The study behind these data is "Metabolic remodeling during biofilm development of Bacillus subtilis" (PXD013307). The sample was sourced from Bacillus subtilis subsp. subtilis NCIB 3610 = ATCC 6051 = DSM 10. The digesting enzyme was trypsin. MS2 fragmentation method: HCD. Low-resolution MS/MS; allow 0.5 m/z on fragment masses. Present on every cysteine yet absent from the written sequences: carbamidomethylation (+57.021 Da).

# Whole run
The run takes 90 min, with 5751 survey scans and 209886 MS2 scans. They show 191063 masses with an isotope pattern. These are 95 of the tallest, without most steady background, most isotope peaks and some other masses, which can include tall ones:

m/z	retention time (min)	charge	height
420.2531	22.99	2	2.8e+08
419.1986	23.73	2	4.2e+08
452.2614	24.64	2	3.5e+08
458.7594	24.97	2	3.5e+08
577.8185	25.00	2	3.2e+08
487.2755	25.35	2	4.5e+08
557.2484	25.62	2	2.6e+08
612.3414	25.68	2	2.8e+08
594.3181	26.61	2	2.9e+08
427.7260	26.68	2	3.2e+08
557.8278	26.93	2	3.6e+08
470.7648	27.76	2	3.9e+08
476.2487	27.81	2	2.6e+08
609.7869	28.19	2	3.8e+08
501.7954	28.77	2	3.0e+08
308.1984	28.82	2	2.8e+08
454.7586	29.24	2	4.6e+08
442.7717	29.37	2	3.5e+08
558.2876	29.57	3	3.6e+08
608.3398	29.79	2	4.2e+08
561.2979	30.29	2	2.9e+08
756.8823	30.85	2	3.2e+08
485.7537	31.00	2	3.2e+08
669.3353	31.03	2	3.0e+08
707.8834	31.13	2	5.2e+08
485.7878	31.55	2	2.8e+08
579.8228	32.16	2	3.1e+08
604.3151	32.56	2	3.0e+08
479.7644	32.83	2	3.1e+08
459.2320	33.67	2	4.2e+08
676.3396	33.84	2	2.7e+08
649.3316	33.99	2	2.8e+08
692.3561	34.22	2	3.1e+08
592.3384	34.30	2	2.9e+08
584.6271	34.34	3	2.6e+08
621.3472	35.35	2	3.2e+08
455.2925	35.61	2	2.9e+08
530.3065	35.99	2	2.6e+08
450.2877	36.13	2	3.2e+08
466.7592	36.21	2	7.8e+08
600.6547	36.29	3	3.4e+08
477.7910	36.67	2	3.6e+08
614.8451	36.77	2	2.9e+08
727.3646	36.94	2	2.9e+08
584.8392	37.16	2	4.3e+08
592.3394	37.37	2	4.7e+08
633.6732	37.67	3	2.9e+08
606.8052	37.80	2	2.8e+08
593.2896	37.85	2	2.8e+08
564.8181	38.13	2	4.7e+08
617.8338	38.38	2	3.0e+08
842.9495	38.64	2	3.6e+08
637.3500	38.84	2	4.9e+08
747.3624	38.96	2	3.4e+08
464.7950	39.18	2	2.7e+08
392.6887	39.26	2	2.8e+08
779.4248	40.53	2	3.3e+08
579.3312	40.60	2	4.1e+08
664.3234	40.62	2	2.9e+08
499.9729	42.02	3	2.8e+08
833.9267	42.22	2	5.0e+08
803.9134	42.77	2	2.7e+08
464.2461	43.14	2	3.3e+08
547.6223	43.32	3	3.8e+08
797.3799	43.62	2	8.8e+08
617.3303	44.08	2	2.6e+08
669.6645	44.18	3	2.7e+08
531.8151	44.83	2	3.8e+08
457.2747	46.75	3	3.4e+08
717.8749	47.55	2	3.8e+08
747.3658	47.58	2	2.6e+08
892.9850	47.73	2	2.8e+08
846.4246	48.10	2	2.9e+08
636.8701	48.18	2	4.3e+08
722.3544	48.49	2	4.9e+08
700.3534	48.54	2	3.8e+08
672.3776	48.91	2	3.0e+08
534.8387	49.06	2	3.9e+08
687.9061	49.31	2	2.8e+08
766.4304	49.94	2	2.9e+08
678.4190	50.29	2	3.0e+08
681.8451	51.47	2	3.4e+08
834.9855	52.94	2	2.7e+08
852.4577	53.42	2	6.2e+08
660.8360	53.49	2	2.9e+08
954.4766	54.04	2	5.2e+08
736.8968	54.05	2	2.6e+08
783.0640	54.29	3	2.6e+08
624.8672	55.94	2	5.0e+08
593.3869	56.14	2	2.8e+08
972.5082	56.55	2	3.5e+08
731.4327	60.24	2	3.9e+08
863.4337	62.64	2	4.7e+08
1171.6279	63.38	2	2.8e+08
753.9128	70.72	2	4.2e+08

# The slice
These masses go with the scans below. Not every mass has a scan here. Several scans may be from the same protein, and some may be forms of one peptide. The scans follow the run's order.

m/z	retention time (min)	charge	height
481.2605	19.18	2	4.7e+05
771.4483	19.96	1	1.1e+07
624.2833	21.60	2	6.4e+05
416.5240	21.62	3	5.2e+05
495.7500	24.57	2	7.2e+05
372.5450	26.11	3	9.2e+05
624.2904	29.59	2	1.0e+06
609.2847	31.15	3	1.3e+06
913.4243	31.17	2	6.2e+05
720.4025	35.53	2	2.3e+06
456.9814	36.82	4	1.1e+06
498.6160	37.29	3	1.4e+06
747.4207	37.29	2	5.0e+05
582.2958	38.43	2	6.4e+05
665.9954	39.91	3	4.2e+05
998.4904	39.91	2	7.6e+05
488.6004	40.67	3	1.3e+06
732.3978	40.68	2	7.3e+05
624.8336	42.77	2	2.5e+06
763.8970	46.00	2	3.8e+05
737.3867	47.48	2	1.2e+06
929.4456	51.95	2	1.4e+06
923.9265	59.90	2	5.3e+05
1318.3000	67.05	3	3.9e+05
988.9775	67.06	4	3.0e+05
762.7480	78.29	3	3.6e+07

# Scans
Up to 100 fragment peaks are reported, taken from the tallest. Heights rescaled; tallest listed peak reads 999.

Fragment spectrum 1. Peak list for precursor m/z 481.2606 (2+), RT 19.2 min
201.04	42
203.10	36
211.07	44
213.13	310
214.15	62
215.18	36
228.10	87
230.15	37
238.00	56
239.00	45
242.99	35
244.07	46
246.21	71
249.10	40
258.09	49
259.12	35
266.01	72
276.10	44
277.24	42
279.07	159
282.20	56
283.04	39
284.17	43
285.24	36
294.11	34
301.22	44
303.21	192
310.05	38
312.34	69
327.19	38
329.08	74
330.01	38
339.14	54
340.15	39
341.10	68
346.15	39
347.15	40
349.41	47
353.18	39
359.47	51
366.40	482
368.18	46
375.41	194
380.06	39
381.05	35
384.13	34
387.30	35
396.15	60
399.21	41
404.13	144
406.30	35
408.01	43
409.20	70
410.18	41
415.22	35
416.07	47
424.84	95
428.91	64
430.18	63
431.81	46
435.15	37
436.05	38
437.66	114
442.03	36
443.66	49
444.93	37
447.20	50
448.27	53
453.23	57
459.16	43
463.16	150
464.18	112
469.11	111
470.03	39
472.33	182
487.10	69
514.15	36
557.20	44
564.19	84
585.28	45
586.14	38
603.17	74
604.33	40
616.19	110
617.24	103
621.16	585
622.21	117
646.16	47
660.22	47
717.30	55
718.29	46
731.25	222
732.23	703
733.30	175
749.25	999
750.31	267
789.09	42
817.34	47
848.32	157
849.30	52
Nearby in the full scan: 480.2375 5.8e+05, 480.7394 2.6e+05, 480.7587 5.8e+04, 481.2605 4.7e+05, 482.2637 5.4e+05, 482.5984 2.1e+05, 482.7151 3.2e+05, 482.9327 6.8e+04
Explained peaks:
303.21  y3 +GVK
404.13  y4 +T
564.19  y5 +C
621.16  y6 +G
749.25  y7 +Q
375.41  y7^2
848.32  y8 +V
424.84  y8^2
213.13  b2 +LV
341.10  b3 +Q
228.10  y2-H2O
603.17  y6-H2O
731.25  y7-H2O
732.23  y7-NH3
472.33  p-H2O^2
622.21  y6 isotope
733.30  y7-NH3 isotope
750.31  y7 isotope
849.30  y8 isotope
ID: LVQGCTGVK (confidence 99%)
Source protein: DNA polymerase III PolC-type (polC, P13267)

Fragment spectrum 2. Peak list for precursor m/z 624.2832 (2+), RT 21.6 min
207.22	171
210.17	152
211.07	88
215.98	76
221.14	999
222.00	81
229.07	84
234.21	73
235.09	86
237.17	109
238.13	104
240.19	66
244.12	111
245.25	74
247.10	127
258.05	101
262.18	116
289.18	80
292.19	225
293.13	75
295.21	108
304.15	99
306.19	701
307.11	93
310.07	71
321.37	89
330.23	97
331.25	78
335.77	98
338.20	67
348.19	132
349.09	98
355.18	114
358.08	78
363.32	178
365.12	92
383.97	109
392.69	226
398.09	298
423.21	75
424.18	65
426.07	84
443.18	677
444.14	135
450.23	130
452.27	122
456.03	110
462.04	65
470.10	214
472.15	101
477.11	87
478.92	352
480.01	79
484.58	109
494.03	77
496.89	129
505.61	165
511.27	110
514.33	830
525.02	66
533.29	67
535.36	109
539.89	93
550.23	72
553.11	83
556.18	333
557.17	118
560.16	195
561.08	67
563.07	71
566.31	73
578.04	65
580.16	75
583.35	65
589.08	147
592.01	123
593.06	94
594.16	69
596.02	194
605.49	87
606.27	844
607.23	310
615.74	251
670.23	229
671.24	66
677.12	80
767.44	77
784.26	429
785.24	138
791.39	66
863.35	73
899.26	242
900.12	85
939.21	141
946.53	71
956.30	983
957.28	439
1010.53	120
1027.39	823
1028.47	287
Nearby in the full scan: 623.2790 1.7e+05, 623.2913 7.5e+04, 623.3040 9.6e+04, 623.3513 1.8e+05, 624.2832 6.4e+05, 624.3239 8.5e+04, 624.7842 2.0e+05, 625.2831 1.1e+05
Explained peaks:
306.19  y2 +MR
443.18  y3 +H
556.18  y4 +L
670.23  y5 +N
335.77  y5^2
784.26  y6 +N
392.69  y6^2
899.26  y7 +D
450.23  y7^2
956.30  y8 +G
478.92  y8^2
1027.39  y9 +A
514.33  y9^2
221.14  b2 +GY
349.09  b4 +AG
578.04  b6 +DN
426.07  y3-NH3
560.16  b6-H2O
550.23  a6
444.14  y3 isotope
557.17  y4 isotope
671.24  y5 isotope
785.24  y6 isotope
900.12  y7 isotope
957.28  y8 isotope
1028.47  y9 isotope
ID: GYAGDNNLHMR (confidence 99%)
Source protein: DNA polymerase III PolC-type (polC, P13267)

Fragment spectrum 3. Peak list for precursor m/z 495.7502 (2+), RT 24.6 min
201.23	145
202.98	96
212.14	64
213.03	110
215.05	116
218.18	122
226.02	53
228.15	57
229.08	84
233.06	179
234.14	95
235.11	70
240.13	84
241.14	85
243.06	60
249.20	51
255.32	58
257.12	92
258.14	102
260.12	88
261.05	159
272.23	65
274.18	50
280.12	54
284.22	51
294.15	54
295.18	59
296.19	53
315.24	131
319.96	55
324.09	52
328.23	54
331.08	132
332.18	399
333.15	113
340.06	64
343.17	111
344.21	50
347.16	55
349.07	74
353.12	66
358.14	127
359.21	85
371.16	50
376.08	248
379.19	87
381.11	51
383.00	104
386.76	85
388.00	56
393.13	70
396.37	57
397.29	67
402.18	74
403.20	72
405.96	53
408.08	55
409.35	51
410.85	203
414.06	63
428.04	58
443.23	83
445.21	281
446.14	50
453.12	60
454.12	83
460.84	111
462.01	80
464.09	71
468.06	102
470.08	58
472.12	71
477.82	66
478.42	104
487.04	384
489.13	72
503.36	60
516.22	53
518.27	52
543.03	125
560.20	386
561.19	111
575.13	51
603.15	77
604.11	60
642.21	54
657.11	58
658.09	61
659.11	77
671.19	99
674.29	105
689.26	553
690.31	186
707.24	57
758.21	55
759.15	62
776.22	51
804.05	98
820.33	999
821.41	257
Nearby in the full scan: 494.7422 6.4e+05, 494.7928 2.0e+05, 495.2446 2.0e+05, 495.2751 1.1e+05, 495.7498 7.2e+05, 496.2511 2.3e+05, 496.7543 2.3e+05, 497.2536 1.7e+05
Explained peaks:
218.18  y2 +AK
332.18  y3 +N
445.21  y4 +I
560.20  y5 +D
689.26  y6 +E
820.33  y7 +M
410.85  y7^2
274.18  a3
487.04  p-H2O^2
446.14  y4 isotope
561.19  y5 isotope
690.31  y6 isotope
821.41  y7 isotope
ID: AVMEDINAK (confidence 99%)
Source protein: DNA polymerase III PolC-type (polC, P13267)

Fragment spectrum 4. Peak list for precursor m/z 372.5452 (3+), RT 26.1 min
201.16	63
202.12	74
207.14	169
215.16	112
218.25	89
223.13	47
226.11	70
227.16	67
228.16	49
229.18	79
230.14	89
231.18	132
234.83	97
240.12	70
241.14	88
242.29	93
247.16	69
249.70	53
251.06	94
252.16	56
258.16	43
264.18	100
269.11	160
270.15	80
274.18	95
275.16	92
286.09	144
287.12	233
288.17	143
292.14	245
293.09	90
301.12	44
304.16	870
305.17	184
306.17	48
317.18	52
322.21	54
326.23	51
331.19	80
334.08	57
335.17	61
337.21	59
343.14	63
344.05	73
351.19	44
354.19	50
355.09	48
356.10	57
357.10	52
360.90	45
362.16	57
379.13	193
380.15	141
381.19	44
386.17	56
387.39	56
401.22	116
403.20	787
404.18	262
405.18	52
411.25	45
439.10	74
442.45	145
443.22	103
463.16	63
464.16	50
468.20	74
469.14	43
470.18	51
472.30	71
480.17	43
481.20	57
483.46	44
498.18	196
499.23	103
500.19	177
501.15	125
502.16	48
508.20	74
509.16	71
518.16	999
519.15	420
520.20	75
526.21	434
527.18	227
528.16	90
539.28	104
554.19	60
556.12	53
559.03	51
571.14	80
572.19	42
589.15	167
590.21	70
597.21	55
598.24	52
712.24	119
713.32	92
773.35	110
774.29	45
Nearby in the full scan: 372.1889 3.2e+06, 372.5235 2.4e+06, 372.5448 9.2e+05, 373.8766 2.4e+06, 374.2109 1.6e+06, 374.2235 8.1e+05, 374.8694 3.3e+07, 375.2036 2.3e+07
Explained peaks:
218.25  y2 +AK
331.19  y3 +I
468.20  y4 +H
234.83  y4^2
539.28  y5 +A
773.35  y7 +SF
215.16  b2 +LT
343.14  b3 +Q
774.29  y7 isotope
ID: LTQSFAHIAK (confidence 75%); else none of these (confidence 25%)
Source protein: DNA polymerase III PolC-type (polC, P13267), if the peptide is right

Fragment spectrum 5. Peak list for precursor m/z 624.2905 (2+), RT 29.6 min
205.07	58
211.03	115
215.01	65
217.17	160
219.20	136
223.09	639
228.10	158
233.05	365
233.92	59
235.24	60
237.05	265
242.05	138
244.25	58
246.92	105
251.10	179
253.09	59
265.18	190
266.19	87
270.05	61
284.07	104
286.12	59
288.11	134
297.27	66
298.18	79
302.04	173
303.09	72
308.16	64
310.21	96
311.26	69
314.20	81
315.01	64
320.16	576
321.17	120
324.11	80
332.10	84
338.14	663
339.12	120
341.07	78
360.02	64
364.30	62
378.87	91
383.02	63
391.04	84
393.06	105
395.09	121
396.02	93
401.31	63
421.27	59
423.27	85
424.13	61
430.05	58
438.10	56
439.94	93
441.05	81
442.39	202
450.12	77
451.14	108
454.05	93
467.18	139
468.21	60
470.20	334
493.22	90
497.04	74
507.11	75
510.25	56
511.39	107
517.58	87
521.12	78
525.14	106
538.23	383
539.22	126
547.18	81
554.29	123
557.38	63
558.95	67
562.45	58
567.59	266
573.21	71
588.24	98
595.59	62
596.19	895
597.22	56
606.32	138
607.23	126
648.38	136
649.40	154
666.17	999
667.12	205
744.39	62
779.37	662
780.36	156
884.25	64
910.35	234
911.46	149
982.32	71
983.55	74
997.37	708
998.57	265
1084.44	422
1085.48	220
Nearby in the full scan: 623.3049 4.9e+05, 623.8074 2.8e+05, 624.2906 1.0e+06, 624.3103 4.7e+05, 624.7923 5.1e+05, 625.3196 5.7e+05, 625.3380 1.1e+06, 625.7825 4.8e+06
Explained peaks:
467.18  y3 +EYR
538.23  y4 +A
666.17  y5 +Q
779.37  y6 +I
997.37  y8 +SM
1084.44  y9 +S
251.10  b2 +YS
450.12  y3-NH3
521.12  y4-NH3
233.05  b2-H2O
451.14  b4-H2O
223.09  a2
320.16  y2-H2O or b3-H2O
338.14  y2 or b3
910.35  b8 or y7
468.21  y3 isotope
539.22  y4 isotope
667.12  y5 isotope
780.36  y6 isotope
1085.48  y9 isotope
ID: YSSMIQAEYR (confidence 99%)
Source protein: DNA polymerase III PolC-type (polC, P13267)

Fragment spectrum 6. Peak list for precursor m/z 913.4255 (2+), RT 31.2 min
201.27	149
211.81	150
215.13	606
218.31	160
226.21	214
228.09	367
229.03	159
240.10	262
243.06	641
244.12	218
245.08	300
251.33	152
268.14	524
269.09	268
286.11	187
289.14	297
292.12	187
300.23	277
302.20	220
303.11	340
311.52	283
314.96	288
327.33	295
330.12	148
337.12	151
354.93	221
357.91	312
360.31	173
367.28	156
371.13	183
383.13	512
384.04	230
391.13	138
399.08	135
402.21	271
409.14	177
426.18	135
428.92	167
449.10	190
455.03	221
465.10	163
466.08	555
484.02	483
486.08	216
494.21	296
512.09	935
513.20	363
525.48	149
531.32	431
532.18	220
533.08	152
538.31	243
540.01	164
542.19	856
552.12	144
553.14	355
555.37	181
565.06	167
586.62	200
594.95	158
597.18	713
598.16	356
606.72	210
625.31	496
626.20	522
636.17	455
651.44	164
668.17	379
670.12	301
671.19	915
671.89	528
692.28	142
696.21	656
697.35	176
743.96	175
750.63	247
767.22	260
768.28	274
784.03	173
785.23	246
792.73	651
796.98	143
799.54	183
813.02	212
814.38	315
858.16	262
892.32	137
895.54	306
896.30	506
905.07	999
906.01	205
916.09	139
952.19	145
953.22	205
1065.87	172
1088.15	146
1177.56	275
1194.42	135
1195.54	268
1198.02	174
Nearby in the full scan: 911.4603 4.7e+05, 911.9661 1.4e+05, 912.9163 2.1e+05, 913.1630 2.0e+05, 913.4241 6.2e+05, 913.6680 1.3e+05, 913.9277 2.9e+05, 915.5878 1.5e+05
Explained peaks:
303.11  y2 +QR
466.08  y3 +Y
553.14  y4 +S
243.06  b2 +IE
300.23  b3 +G
371.13  b4 +A
486.08  b5 +D
286.11  y2-NH3
449.10  y3-NH3
597.18  b6-H2O
215.13  a2
598.16  b6-H2O isotope
ID: IEGADEEIREMSYQR (confidence 99%)
Source protein: DNA polymerase III PolC-type (polC, P13267)

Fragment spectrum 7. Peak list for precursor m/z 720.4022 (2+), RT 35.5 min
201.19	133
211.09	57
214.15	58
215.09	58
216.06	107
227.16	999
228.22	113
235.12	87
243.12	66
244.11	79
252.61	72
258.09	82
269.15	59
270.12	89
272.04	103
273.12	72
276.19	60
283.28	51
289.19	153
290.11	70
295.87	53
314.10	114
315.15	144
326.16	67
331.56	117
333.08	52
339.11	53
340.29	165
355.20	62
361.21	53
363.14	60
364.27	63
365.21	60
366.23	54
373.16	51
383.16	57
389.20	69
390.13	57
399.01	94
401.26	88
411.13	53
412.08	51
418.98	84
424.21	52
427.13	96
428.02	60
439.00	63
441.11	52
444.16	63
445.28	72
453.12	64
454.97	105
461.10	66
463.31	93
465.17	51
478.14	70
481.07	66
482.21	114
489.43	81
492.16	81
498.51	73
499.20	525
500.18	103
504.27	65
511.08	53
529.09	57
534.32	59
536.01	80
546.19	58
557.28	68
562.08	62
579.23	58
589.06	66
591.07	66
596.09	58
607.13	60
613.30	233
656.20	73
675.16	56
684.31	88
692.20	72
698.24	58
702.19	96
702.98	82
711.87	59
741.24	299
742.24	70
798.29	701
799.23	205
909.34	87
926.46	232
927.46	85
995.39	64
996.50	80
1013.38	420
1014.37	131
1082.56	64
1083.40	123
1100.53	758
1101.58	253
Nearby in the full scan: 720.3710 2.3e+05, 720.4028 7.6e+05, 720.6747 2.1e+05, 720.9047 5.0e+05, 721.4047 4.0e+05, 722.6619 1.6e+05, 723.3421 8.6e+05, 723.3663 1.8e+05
Explained peaks:
289.19  y2 +NR
499.20  y4 +PL
613.30  y5 +N
684.31  y6 +A
741.24  y7 +G
798.29  y8 +G
926.46  y9 +Q
1013.38  y10 +S
1100.53  y11 +S
227.16  b2 +IL
340.29  b3 +I
427.13  b4 +S
272.04  y2-NH3
482.21  y4-NH3
909.34  y9-NH3
995.39  y10-H2O
996.50  y10-NH3
1082.56  y11-H2O
1083.40  y11-NH3
500.18  y4 isotope
742.24  y7 isotope
799.23  y8 isotope
927.46  y9 isotope
1014.37  y10 isotope
1101.58  y11 isotope
ID: ILISSQGGANPLNR (confidence 99%)
Source protein: DNA polymerase III PolC-type (polC, P13267)

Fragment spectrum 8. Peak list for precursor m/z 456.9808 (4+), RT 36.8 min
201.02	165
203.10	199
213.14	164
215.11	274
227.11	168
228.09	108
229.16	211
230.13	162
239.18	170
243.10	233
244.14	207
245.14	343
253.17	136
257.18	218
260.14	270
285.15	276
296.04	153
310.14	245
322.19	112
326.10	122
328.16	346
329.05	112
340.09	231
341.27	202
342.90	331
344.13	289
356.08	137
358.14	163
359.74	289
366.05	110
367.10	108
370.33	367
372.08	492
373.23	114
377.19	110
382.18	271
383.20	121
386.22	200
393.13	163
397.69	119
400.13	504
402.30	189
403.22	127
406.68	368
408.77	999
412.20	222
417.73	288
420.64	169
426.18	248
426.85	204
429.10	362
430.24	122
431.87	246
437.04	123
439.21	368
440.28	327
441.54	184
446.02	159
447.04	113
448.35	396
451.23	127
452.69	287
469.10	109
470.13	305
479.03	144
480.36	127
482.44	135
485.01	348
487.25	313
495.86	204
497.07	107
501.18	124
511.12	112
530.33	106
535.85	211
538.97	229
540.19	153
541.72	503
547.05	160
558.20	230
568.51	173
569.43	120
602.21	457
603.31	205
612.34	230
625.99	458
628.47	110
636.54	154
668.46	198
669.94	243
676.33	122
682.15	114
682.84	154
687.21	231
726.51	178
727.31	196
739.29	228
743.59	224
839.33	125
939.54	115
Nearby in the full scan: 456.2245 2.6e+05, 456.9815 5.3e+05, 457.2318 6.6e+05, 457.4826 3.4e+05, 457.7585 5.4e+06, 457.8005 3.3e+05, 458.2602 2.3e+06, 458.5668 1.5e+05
Explained peaks:
260.14  y2 +LK
739.29  y6
370.33  y6^2
426.85  y7^2 +I
939.54  y8 +S
470.13  y8^2
538.97  y9^2 +H
743.59  y12^2 +FDF
541.72  y13^3 +H
203.10  b2 +TT
340.09  b3 +H
485.01  b12^3
408.77  y10^3 or b10^3
487.25  y4 or b4
602.21  y5 or b5
612.34  b10^2 or y10^2
669.94  b11^2 or y11^2
ID: TTHFDFHSIHDNLLK (confidence 99%)
Source protein: DNA polymerase III PolC-type (polC, P13267)

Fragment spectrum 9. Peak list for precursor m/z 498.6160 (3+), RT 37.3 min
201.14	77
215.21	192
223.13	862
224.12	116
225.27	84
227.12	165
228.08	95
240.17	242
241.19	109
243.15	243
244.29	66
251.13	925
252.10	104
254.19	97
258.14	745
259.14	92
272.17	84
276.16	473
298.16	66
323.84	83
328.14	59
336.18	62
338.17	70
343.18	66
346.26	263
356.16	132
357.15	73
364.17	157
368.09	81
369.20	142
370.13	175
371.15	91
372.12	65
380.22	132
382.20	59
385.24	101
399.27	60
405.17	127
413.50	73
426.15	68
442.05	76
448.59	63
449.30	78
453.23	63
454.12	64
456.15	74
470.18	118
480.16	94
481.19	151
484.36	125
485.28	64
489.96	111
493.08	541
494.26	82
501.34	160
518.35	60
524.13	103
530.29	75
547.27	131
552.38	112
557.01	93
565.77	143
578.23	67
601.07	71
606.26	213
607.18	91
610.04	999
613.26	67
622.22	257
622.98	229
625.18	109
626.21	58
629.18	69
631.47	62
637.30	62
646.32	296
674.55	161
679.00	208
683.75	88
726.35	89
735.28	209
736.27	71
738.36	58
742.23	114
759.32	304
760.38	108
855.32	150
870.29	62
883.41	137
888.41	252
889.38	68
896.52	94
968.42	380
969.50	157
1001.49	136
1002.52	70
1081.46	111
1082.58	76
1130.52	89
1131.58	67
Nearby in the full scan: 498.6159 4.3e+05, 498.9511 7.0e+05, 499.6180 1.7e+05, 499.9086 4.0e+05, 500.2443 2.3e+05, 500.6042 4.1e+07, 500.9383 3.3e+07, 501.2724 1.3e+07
Explained peaks:
276.16  y2 +EK
547.27  y4 +RD
646.32  y5 +V
323.84  y5^2
759.32  y6 +L
380.22  y6^2
888.41  y7 +E
1001.49  y8 +L
501.34  y8^2
1130.52  y9 +E
565.77  y9^2
622.22  y10^2 +L
679.00  y11^2 +L
251.13  b2 +HL
364.17  b3 +L
606.26  b5 +EL
735.28  b6 +E
368.09  b6^2
552.38  b9^2 +LVR
610.04  b10^2 +D
674.55  b11^2 +E
258.14  y2-H2O
530.29  y4-NH3
223.13  a2
336.18  a3
607.18  b5 isotope
736.27  b6 isotope
760.38  y6 isotope
889.38  y7 isotope
1002.52  y8 isotope
1131.58  y9 isotope
ID: HLLELELVRDEK (confidence 99%)
Source protein: DNA polymerase III PolC-type (polC, P13267)

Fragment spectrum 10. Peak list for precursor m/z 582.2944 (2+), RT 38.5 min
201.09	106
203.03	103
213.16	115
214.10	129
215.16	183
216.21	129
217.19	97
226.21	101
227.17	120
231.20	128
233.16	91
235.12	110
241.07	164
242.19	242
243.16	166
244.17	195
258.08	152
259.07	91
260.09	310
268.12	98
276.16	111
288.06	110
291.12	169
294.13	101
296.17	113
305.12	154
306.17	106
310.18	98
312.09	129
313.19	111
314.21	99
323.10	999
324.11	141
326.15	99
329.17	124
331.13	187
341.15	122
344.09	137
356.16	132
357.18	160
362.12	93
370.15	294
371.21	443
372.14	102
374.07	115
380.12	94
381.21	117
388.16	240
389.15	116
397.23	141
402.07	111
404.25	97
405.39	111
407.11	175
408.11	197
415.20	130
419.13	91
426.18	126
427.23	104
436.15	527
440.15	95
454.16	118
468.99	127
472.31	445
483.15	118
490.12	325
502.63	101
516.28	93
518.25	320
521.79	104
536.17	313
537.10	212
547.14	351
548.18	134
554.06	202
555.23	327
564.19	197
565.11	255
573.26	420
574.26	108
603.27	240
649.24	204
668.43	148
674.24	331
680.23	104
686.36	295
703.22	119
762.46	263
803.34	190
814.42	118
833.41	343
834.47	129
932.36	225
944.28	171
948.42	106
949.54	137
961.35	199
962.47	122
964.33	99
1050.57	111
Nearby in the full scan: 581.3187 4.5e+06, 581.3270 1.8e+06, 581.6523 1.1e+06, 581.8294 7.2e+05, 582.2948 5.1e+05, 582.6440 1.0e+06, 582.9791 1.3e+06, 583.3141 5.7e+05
Explained peaks:
276.16  y2 +EK
407.11  y3 +M
536.17  y4 +E
649.24  y5 +I
762.46  y6 +L
833.41  y7 +A
547.14  y9^2 +MQ
203.03  b2 +AM
331.13  b3 +Q
402.07  b4 +A
258.08  y2-H2O
573.26  p-H2O^2
834.47  y7 isotope
ID: AMQALIEMEK (confidence 99%)
Source protein: DNA polymerase III PolC-type (polC, P13267)

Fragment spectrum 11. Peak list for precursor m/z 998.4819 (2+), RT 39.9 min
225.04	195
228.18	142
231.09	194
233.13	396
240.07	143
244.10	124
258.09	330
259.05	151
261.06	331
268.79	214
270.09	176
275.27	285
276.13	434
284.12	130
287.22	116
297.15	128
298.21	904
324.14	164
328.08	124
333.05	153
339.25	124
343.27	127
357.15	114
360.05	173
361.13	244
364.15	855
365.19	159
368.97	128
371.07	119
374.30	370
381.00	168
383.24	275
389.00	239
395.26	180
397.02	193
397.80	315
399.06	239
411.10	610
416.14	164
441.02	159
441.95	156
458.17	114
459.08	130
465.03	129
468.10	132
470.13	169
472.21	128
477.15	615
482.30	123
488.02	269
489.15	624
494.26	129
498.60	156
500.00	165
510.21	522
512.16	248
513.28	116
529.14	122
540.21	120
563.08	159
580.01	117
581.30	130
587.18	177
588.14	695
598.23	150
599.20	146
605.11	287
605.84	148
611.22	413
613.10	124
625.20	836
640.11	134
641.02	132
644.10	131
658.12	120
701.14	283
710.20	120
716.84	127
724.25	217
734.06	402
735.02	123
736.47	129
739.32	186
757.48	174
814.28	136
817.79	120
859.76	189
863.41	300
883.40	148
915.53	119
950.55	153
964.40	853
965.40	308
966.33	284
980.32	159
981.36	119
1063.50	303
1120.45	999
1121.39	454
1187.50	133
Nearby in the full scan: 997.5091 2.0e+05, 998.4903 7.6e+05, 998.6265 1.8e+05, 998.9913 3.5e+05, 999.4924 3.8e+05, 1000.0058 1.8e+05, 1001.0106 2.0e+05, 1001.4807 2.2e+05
Explained peaks:
364.15  y3 +GCK
477.15  y4 +I
605.11  y5 +Q
734.06  y6 +E
863.41  y7 +E
964.40  y8 +T
1063.50  y9 +V
1120.45  y10 +G
261.06  b2 +IF
389.00  b3 +Q
459.08  y4-H2O
587.18  y5-H2O
371.07  b3-H2O
529.14  b5-H2O
658.12  b6-H2O
233.13  a2
361.13  a3
365.19  y3 isotope
735.02  y6 isotope
965.40  y8 isotope
1121.39  y10 isotope
ID: IFQGTESLGVTEEQIGCK (confidence 90%)
Source protein: DNA polymerase III PolC-type (polC, P13267)

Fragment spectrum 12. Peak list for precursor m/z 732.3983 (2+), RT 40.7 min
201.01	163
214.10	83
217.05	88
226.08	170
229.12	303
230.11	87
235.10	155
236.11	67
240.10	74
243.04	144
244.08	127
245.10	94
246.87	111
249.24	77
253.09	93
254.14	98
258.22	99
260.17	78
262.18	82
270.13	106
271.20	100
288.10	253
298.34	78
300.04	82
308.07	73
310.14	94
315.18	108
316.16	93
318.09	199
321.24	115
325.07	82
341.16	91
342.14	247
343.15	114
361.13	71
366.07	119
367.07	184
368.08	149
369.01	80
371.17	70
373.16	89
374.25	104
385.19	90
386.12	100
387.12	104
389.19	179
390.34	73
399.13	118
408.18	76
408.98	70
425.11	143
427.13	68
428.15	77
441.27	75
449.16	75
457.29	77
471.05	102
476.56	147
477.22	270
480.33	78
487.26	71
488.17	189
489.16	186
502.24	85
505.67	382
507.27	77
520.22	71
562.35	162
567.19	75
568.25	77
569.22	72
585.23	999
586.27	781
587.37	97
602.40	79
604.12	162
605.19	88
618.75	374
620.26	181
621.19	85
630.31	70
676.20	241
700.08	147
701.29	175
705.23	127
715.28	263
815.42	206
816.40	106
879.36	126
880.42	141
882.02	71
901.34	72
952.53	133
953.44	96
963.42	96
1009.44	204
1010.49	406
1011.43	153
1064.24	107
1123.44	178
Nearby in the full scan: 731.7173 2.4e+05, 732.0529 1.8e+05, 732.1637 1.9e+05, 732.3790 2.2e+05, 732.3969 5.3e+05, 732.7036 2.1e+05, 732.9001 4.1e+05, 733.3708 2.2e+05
Explained peaks:
288.10  y2 +IR
387.12  y3 +V
488.17  y4 +T
585.23  y5 +P
815.42  y7 +DD
408.18  y7^2
952.53  y8 +H
1009.44  y9 +G
505.67  y9^2
618.75  y11^2 +IL
229.12  b2 +LD
342.14  b3 +I
879.36  b8
270.13  y2-H2O
567.19  y5-H2O
568.25  y5-NH3
201.01  a2
427.13  a4
816.40  y7 isotope
953.44  y8 isotope
ID: LDILGHDDPTVIR (confidence 99%)
Source protein: DNA polymerase III PolC-type (polC, P13267)

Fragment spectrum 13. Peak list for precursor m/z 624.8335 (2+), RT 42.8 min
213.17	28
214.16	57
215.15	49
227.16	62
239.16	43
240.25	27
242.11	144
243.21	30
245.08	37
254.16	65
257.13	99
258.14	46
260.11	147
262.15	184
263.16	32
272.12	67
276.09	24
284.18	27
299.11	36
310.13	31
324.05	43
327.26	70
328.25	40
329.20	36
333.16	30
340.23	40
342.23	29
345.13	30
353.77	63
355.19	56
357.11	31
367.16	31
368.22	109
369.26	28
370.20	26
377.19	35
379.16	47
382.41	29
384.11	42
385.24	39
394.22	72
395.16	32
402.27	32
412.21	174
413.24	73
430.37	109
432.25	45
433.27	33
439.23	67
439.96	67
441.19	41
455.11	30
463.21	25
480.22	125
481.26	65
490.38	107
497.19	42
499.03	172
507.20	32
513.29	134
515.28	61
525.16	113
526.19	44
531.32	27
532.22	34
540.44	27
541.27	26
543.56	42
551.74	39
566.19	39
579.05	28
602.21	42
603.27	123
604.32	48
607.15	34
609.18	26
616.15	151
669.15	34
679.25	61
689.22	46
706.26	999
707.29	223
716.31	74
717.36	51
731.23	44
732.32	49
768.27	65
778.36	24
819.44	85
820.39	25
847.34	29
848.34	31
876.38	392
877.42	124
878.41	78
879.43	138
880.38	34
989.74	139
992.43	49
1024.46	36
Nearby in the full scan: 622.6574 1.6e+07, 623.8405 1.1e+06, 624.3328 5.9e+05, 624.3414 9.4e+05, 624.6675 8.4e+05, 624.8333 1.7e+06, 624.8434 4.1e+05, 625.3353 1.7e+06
Explained peaks:
276.09  y2 +TR
333.16  y3 +G
480.22  y4 +F
609.18  y5 +E
706.26  y6 +P
819.44  y7 +I
876.38  y8 +G
989.74  y9 +L
260.11  b3 +TGT
430.37  b5 +LG
242.11  b3-H2O
355.19  b4-H2O
412.21  b5-H2O
525.16  b6-H2O
402.27  a5
616.15  p-H2O^2
526.19  b6-H2O isotope
707.29  y6 isotope
820.39  y7 isotope
877.42  y8 isotope
ID: TGTLGIPEFGTR (confidence 99%)
Source protein: DNA polymerase III PolC-type (polC, P13267)

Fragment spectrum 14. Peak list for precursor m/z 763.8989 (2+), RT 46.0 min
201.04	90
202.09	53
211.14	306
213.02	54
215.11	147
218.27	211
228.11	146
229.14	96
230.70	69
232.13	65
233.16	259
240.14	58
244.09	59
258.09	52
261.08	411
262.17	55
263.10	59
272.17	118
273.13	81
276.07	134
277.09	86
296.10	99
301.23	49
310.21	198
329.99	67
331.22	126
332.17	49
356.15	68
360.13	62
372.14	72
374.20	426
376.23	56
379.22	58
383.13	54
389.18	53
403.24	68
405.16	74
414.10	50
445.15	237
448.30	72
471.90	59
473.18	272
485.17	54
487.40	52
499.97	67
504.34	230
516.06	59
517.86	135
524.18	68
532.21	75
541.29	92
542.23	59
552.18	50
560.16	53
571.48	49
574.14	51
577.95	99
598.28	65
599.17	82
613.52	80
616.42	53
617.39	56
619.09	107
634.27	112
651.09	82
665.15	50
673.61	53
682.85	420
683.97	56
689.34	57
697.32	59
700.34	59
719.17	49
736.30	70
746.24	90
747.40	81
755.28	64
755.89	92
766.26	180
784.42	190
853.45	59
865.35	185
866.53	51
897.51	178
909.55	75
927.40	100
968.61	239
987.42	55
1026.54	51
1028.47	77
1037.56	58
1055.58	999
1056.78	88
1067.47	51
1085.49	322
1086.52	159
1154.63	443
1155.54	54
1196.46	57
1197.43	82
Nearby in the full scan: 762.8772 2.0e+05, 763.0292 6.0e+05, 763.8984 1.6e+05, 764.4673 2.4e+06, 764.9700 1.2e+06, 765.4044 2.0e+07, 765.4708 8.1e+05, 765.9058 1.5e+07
Explained peaks:
276.07  y2 +TR
405.16  y3 +E
504.34  y4 +V
766.26  y6 +FD
865.35  y7 +V
1028.47  y8 +Y
1085.49  y9 +G
215.11  b2 +IT
258.09  y2-H2O
1067.47  y9-H2O
1196.46  y10-NH3
296.10  b3-H2O
634.27  a6
866.53  y7 isotope
1086.52  y9 isotope
ID: ITVQGYVFDVETR (confidence 99%)
Source protein: DNA polymerase III PolC-type (polC, P13267)

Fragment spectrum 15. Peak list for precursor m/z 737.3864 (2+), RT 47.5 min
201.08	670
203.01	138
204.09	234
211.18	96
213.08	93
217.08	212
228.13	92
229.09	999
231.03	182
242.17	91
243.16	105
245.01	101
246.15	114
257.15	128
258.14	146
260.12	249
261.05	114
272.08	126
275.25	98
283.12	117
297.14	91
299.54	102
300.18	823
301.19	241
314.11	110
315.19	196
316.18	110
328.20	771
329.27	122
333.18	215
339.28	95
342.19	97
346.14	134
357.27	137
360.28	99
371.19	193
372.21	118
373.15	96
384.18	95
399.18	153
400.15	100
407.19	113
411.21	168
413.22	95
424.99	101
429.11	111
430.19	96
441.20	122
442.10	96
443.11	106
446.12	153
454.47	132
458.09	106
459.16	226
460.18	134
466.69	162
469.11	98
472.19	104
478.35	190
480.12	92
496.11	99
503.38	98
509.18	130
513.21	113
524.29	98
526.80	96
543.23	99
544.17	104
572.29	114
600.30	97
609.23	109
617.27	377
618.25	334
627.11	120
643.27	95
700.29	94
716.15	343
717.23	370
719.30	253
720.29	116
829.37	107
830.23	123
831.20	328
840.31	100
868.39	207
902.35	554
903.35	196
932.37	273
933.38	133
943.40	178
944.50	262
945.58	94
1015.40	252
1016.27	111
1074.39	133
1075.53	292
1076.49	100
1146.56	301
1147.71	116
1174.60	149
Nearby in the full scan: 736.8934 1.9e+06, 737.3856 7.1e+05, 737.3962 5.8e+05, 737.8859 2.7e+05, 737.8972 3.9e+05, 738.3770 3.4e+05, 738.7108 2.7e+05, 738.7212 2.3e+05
Explained peaks:
260.12  y2 +IK
717.23  y6
831.20  y7 +N
902.35  y8 +A
1015.40  y9 +I
1146.56  y10 +M
229.09  b2 +DL
328.20  b3 +V
459.16  b4 +M
572.29  b5 +I
643.27  b6 +A
242.17  y2-H2O
371.19  y3-H2O
700.29  y6-NH3
441.20  b4-H2O
201.08  a2
300.18  a3
903.35  y8 isotope
1016.27  y9 isotope
1147.71  y10 isotope
ID: DLVMIANDVNEIK (confidence 99%)
Source protein: DNA polymerase III PolC-type (polC, P13267)

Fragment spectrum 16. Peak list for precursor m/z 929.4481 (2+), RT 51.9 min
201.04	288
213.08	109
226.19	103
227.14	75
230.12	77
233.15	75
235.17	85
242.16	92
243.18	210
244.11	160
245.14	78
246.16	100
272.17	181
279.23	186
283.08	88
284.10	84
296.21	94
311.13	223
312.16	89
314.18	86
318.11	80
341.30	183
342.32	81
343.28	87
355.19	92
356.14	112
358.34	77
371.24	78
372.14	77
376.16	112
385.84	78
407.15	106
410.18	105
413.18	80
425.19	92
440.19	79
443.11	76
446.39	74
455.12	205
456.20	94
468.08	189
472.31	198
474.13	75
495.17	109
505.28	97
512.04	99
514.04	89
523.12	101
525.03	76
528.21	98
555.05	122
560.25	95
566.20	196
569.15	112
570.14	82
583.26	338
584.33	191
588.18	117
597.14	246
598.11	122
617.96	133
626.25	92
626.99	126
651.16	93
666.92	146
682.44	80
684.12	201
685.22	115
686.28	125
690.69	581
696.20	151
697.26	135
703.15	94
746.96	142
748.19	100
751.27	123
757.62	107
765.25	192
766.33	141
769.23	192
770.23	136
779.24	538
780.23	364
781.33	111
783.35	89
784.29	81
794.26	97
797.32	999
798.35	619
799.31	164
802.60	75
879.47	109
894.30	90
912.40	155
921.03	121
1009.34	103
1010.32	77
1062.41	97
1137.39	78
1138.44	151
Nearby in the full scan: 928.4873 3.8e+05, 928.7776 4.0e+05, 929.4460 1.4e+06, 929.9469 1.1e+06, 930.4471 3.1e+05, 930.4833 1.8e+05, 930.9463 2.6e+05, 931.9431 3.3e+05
Explained peaks:
279.23  y2 +LF
468.08  b4
597.14  b5 +E
684.12  b6 +S
797.32  b7 +L
894.30  b8 +P
1009.34  b9 +D
1137.39  b10 +Q
690.69  b12^2 +NQ
779.24  b7-H2O
440.19  a4
598.11  b5 isotope
685.22  b6 isotope
798.35  b7 isotope
1010.32  b9 isotope
ID: HGCLESLPDQNQLSLF (confidence 99%)
Source protein: DNA polymerase III PolC-type (polC, P13267)

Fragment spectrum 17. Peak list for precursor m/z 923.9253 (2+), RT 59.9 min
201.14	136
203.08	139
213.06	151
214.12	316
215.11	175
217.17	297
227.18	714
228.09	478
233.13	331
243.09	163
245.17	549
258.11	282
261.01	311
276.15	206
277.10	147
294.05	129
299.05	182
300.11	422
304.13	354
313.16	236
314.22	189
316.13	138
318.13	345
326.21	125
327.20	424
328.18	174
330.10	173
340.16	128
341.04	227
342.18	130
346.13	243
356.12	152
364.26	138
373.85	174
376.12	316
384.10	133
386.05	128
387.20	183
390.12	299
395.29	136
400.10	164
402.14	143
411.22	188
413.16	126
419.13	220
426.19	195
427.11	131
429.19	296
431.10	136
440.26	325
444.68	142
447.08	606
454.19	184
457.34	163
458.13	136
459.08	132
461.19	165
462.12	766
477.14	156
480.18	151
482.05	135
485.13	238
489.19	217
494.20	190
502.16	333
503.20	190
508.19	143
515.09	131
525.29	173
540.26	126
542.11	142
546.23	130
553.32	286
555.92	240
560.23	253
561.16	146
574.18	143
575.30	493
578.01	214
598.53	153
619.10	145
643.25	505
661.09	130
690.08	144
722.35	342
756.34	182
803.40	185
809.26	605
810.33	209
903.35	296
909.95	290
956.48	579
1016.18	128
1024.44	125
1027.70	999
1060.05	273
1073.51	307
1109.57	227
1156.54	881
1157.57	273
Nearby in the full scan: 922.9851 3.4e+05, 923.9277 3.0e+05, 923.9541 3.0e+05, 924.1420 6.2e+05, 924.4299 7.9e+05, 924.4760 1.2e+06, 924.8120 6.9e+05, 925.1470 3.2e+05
Explained peaks:
276.15  y2 +EK
462.12  y4 +GE
575.30  y5 +L
722.35  y6 +F
809.26  y7 +S
956.48  y8 +F
1027.70  y9 +A
1156.54  y10 +E
203.08  b2 +TT
318.13  b3 +D
447.08  b4 +E
258.11  y2-H2O
387.20  y3-H2O
300.11  b3-H2O
429.19  b4-H2O
560.23  b5-H2O
419.13  a4
810.33  y7 isotope
1157.57  y10 isotope
ID: TTDEMLEAFSFLGEEK (confidence 99%)
Source protein: DNA polymerase III PolC-type (polC, P13267)

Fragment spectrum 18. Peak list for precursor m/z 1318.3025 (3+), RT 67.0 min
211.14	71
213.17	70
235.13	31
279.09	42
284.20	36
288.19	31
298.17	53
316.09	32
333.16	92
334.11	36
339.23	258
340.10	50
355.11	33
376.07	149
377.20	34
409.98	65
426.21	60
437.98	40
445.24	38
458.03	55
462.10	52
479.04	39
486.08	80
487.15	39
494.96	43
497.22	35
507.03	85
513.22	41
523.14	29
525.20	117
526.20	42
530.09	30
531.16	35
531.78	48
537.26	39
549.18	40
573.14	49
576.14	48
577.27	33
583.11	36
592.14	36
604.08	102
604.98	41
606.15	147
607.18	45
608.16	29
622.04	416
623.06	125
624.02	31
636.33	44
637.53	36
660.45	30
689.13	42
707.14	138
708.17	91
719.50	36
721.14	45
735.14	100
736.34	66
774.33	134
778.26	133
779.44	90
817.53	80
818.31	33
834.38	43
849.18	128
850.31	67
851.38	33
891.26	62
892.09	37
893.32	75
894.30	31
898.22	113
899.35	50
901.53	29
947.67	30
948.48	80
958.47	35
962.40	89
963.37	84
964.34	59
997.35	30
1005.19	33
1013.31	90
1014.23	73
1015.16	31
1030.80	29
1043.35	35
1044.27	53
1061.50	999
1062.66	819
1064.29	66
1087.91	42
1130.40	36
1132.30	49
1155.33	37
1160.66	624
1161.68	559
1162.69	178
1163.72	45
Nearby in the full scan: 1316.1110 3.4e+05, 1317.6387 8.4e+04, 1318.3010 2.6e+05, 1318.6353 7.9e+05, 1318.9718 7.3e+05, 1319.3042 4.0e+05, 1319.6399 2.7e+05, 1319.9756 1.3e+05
Explained peaks:
333.16  y2 +WK
462.10  y3 +E
549.18  y4 +S
606.15  y5 +G
707.14  y6 +T
778.26  y7 +A
893.32  y8 +D
525.20  b5
622.04  b6 +P
849.18  b9 +GGI
962.40  b10 +I
507.03  b5-H2O
604.08  b6-H2O
1061.50  y10 or b11
1160.66  b21^2 or b12
526.20  b5 isotope
604.98  b6-H2O isotope
607.18  y5 isotope
623.06  b6 isotope
850.31  b9 isotope
894.30  y8 isotope
ID: TTGQHPGGIIVVPDYMDIYDFSPIQFPADATGSEWK (confidence 99%)
Source protein: DNA polymerase III PolC-type (polC, P13267)

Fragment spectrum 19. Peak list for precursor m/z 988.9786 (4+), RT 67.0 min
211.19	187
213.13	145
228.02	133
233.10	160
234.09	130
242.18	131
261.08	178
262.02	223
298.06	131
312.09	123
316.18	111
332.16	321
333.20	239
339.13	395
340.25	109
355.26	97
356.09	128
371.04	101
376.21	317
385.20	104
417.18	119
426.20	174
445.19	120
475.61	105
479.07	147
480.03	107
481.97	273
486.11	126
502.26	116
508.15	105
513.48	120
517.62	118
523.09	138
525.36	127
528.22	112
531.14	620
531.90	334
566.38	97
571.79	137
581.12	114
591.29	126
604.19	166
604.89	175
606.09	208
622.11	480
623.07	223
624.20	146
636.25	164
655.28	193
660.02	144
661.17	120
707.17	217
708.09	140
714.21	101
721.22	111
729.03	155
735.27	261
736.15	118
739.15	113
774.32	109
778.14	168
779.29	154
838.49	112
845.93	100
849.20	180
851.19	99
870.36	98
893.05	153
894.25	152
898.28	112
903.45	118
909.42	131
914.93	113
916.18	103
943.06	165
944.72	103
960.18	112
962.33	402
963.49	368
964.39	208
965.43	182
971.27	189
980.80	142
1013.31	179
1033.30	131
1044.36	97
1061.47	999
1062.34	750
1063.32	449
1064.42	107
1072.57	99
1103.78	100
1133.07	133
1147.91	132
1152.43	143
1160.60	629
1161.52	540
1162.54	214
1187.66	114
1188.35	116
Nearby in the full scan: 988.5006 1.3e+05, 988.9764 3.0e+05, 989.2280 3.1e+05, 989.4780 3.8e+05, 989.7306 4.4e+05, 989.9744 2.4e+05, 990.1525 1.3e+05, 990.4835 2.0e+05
Same neutral mass as scan 18, at another charge and at about the same time. The peaks in common include scan 18's b6, b9, b10, y5, y6 and y7.
Explained peaks:
606.09  y5
707.17  y6 +T
778.14  y7 +A
622.11  b6
849.20  b9 +GGI
962.33  b10 +I
508.15  b5-NH3
604.19  b6-H2O
1044.36  y10-NH3 or b11-NH3
1061.47  y10 or b11
1160.60  b12 or b21^2
623.07  b6 isotope
ID: TTGQHPGGIIVVPDYMDIYDFSPIQFPADATGSEWK (confidence 90%)
Source protein: DNA polymerase III PolC-type (polC, P13267)

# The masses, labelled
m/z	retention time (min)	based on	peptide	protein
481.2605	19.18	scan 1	LVQGCTGVK	polC
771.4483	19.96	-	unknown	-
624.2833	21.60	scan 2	GYAGDNNLHMR	polC
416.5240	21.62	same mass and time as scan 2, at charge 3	GYAGDNNLHMR	polC
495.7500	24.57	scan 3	AVMEDINAK	polC
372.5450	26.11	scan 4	LTQSFAHIAK (uncertain)	polC, if the peptide is right
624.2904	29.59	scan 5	YSSMIQAEYR	polC
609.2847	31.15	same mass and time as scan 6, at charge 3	IEGADEEIREMSYQR	polC
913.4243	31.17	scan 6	IEGADEEIREMSYQR	polC
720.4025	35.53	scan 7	ILISSQGGANPLNR	polC
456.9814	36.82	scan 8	TTHFDFHSIHDNLLK	polC
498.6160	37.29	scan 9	HLLELELVRDEK	polC
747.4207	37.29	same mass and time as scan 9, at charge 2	HLLELELVRDEK	polC
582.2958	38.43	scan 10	AMQALIEMEK	polC
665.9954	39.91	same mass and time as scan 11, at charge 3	IFQGTESLGVTEEQIGCK	polC
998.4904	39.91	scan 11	IFQGTESLGVTEEQIGCK	polC
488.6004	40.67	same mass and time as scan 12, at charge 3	LDILGHDDPTVIR	polC
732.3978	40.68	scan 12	LDILGHDDPTVIR	polC
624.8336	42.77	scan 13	TGTLGIPEFGTR	polC
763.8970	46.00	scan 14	ITVQGYVFDVETR	polC
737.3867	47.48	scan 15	DLVMIANDVNEIK	polC
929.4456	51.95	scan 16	HGCLESLPDQNQLSLF	polC
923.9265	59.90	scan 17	TTDEMLEAFSFLGEEK	polC
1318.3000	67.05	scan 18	TTGQHPGGIIVVPDYMDIYDFSPIQFPADATGSEWK	polC
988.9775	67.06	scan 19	TTGQHPGGIIVVPDYMDIYDFSPIQFPADATGSEWK	polC
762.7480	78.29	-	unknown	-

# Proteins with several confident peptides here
- Scans 1, 2, 3, 5, 6, 7, 8, 9, 10, 11, 12, 13, 14, 15, 16, 17, 18 and 19: 17 peptides of DNA polymerase III PolC-type (polC, P13267). These scans cover residues 145-154, 189-198, 238-250, 308-320, 700-711, 750-763, 773-788, 819-833, 1012-1022, 1029-1037, 1039-1102, 1125-1154, 1316-1324 and 1422-1437 of its 1437 residues. Scan 4 may belong here too.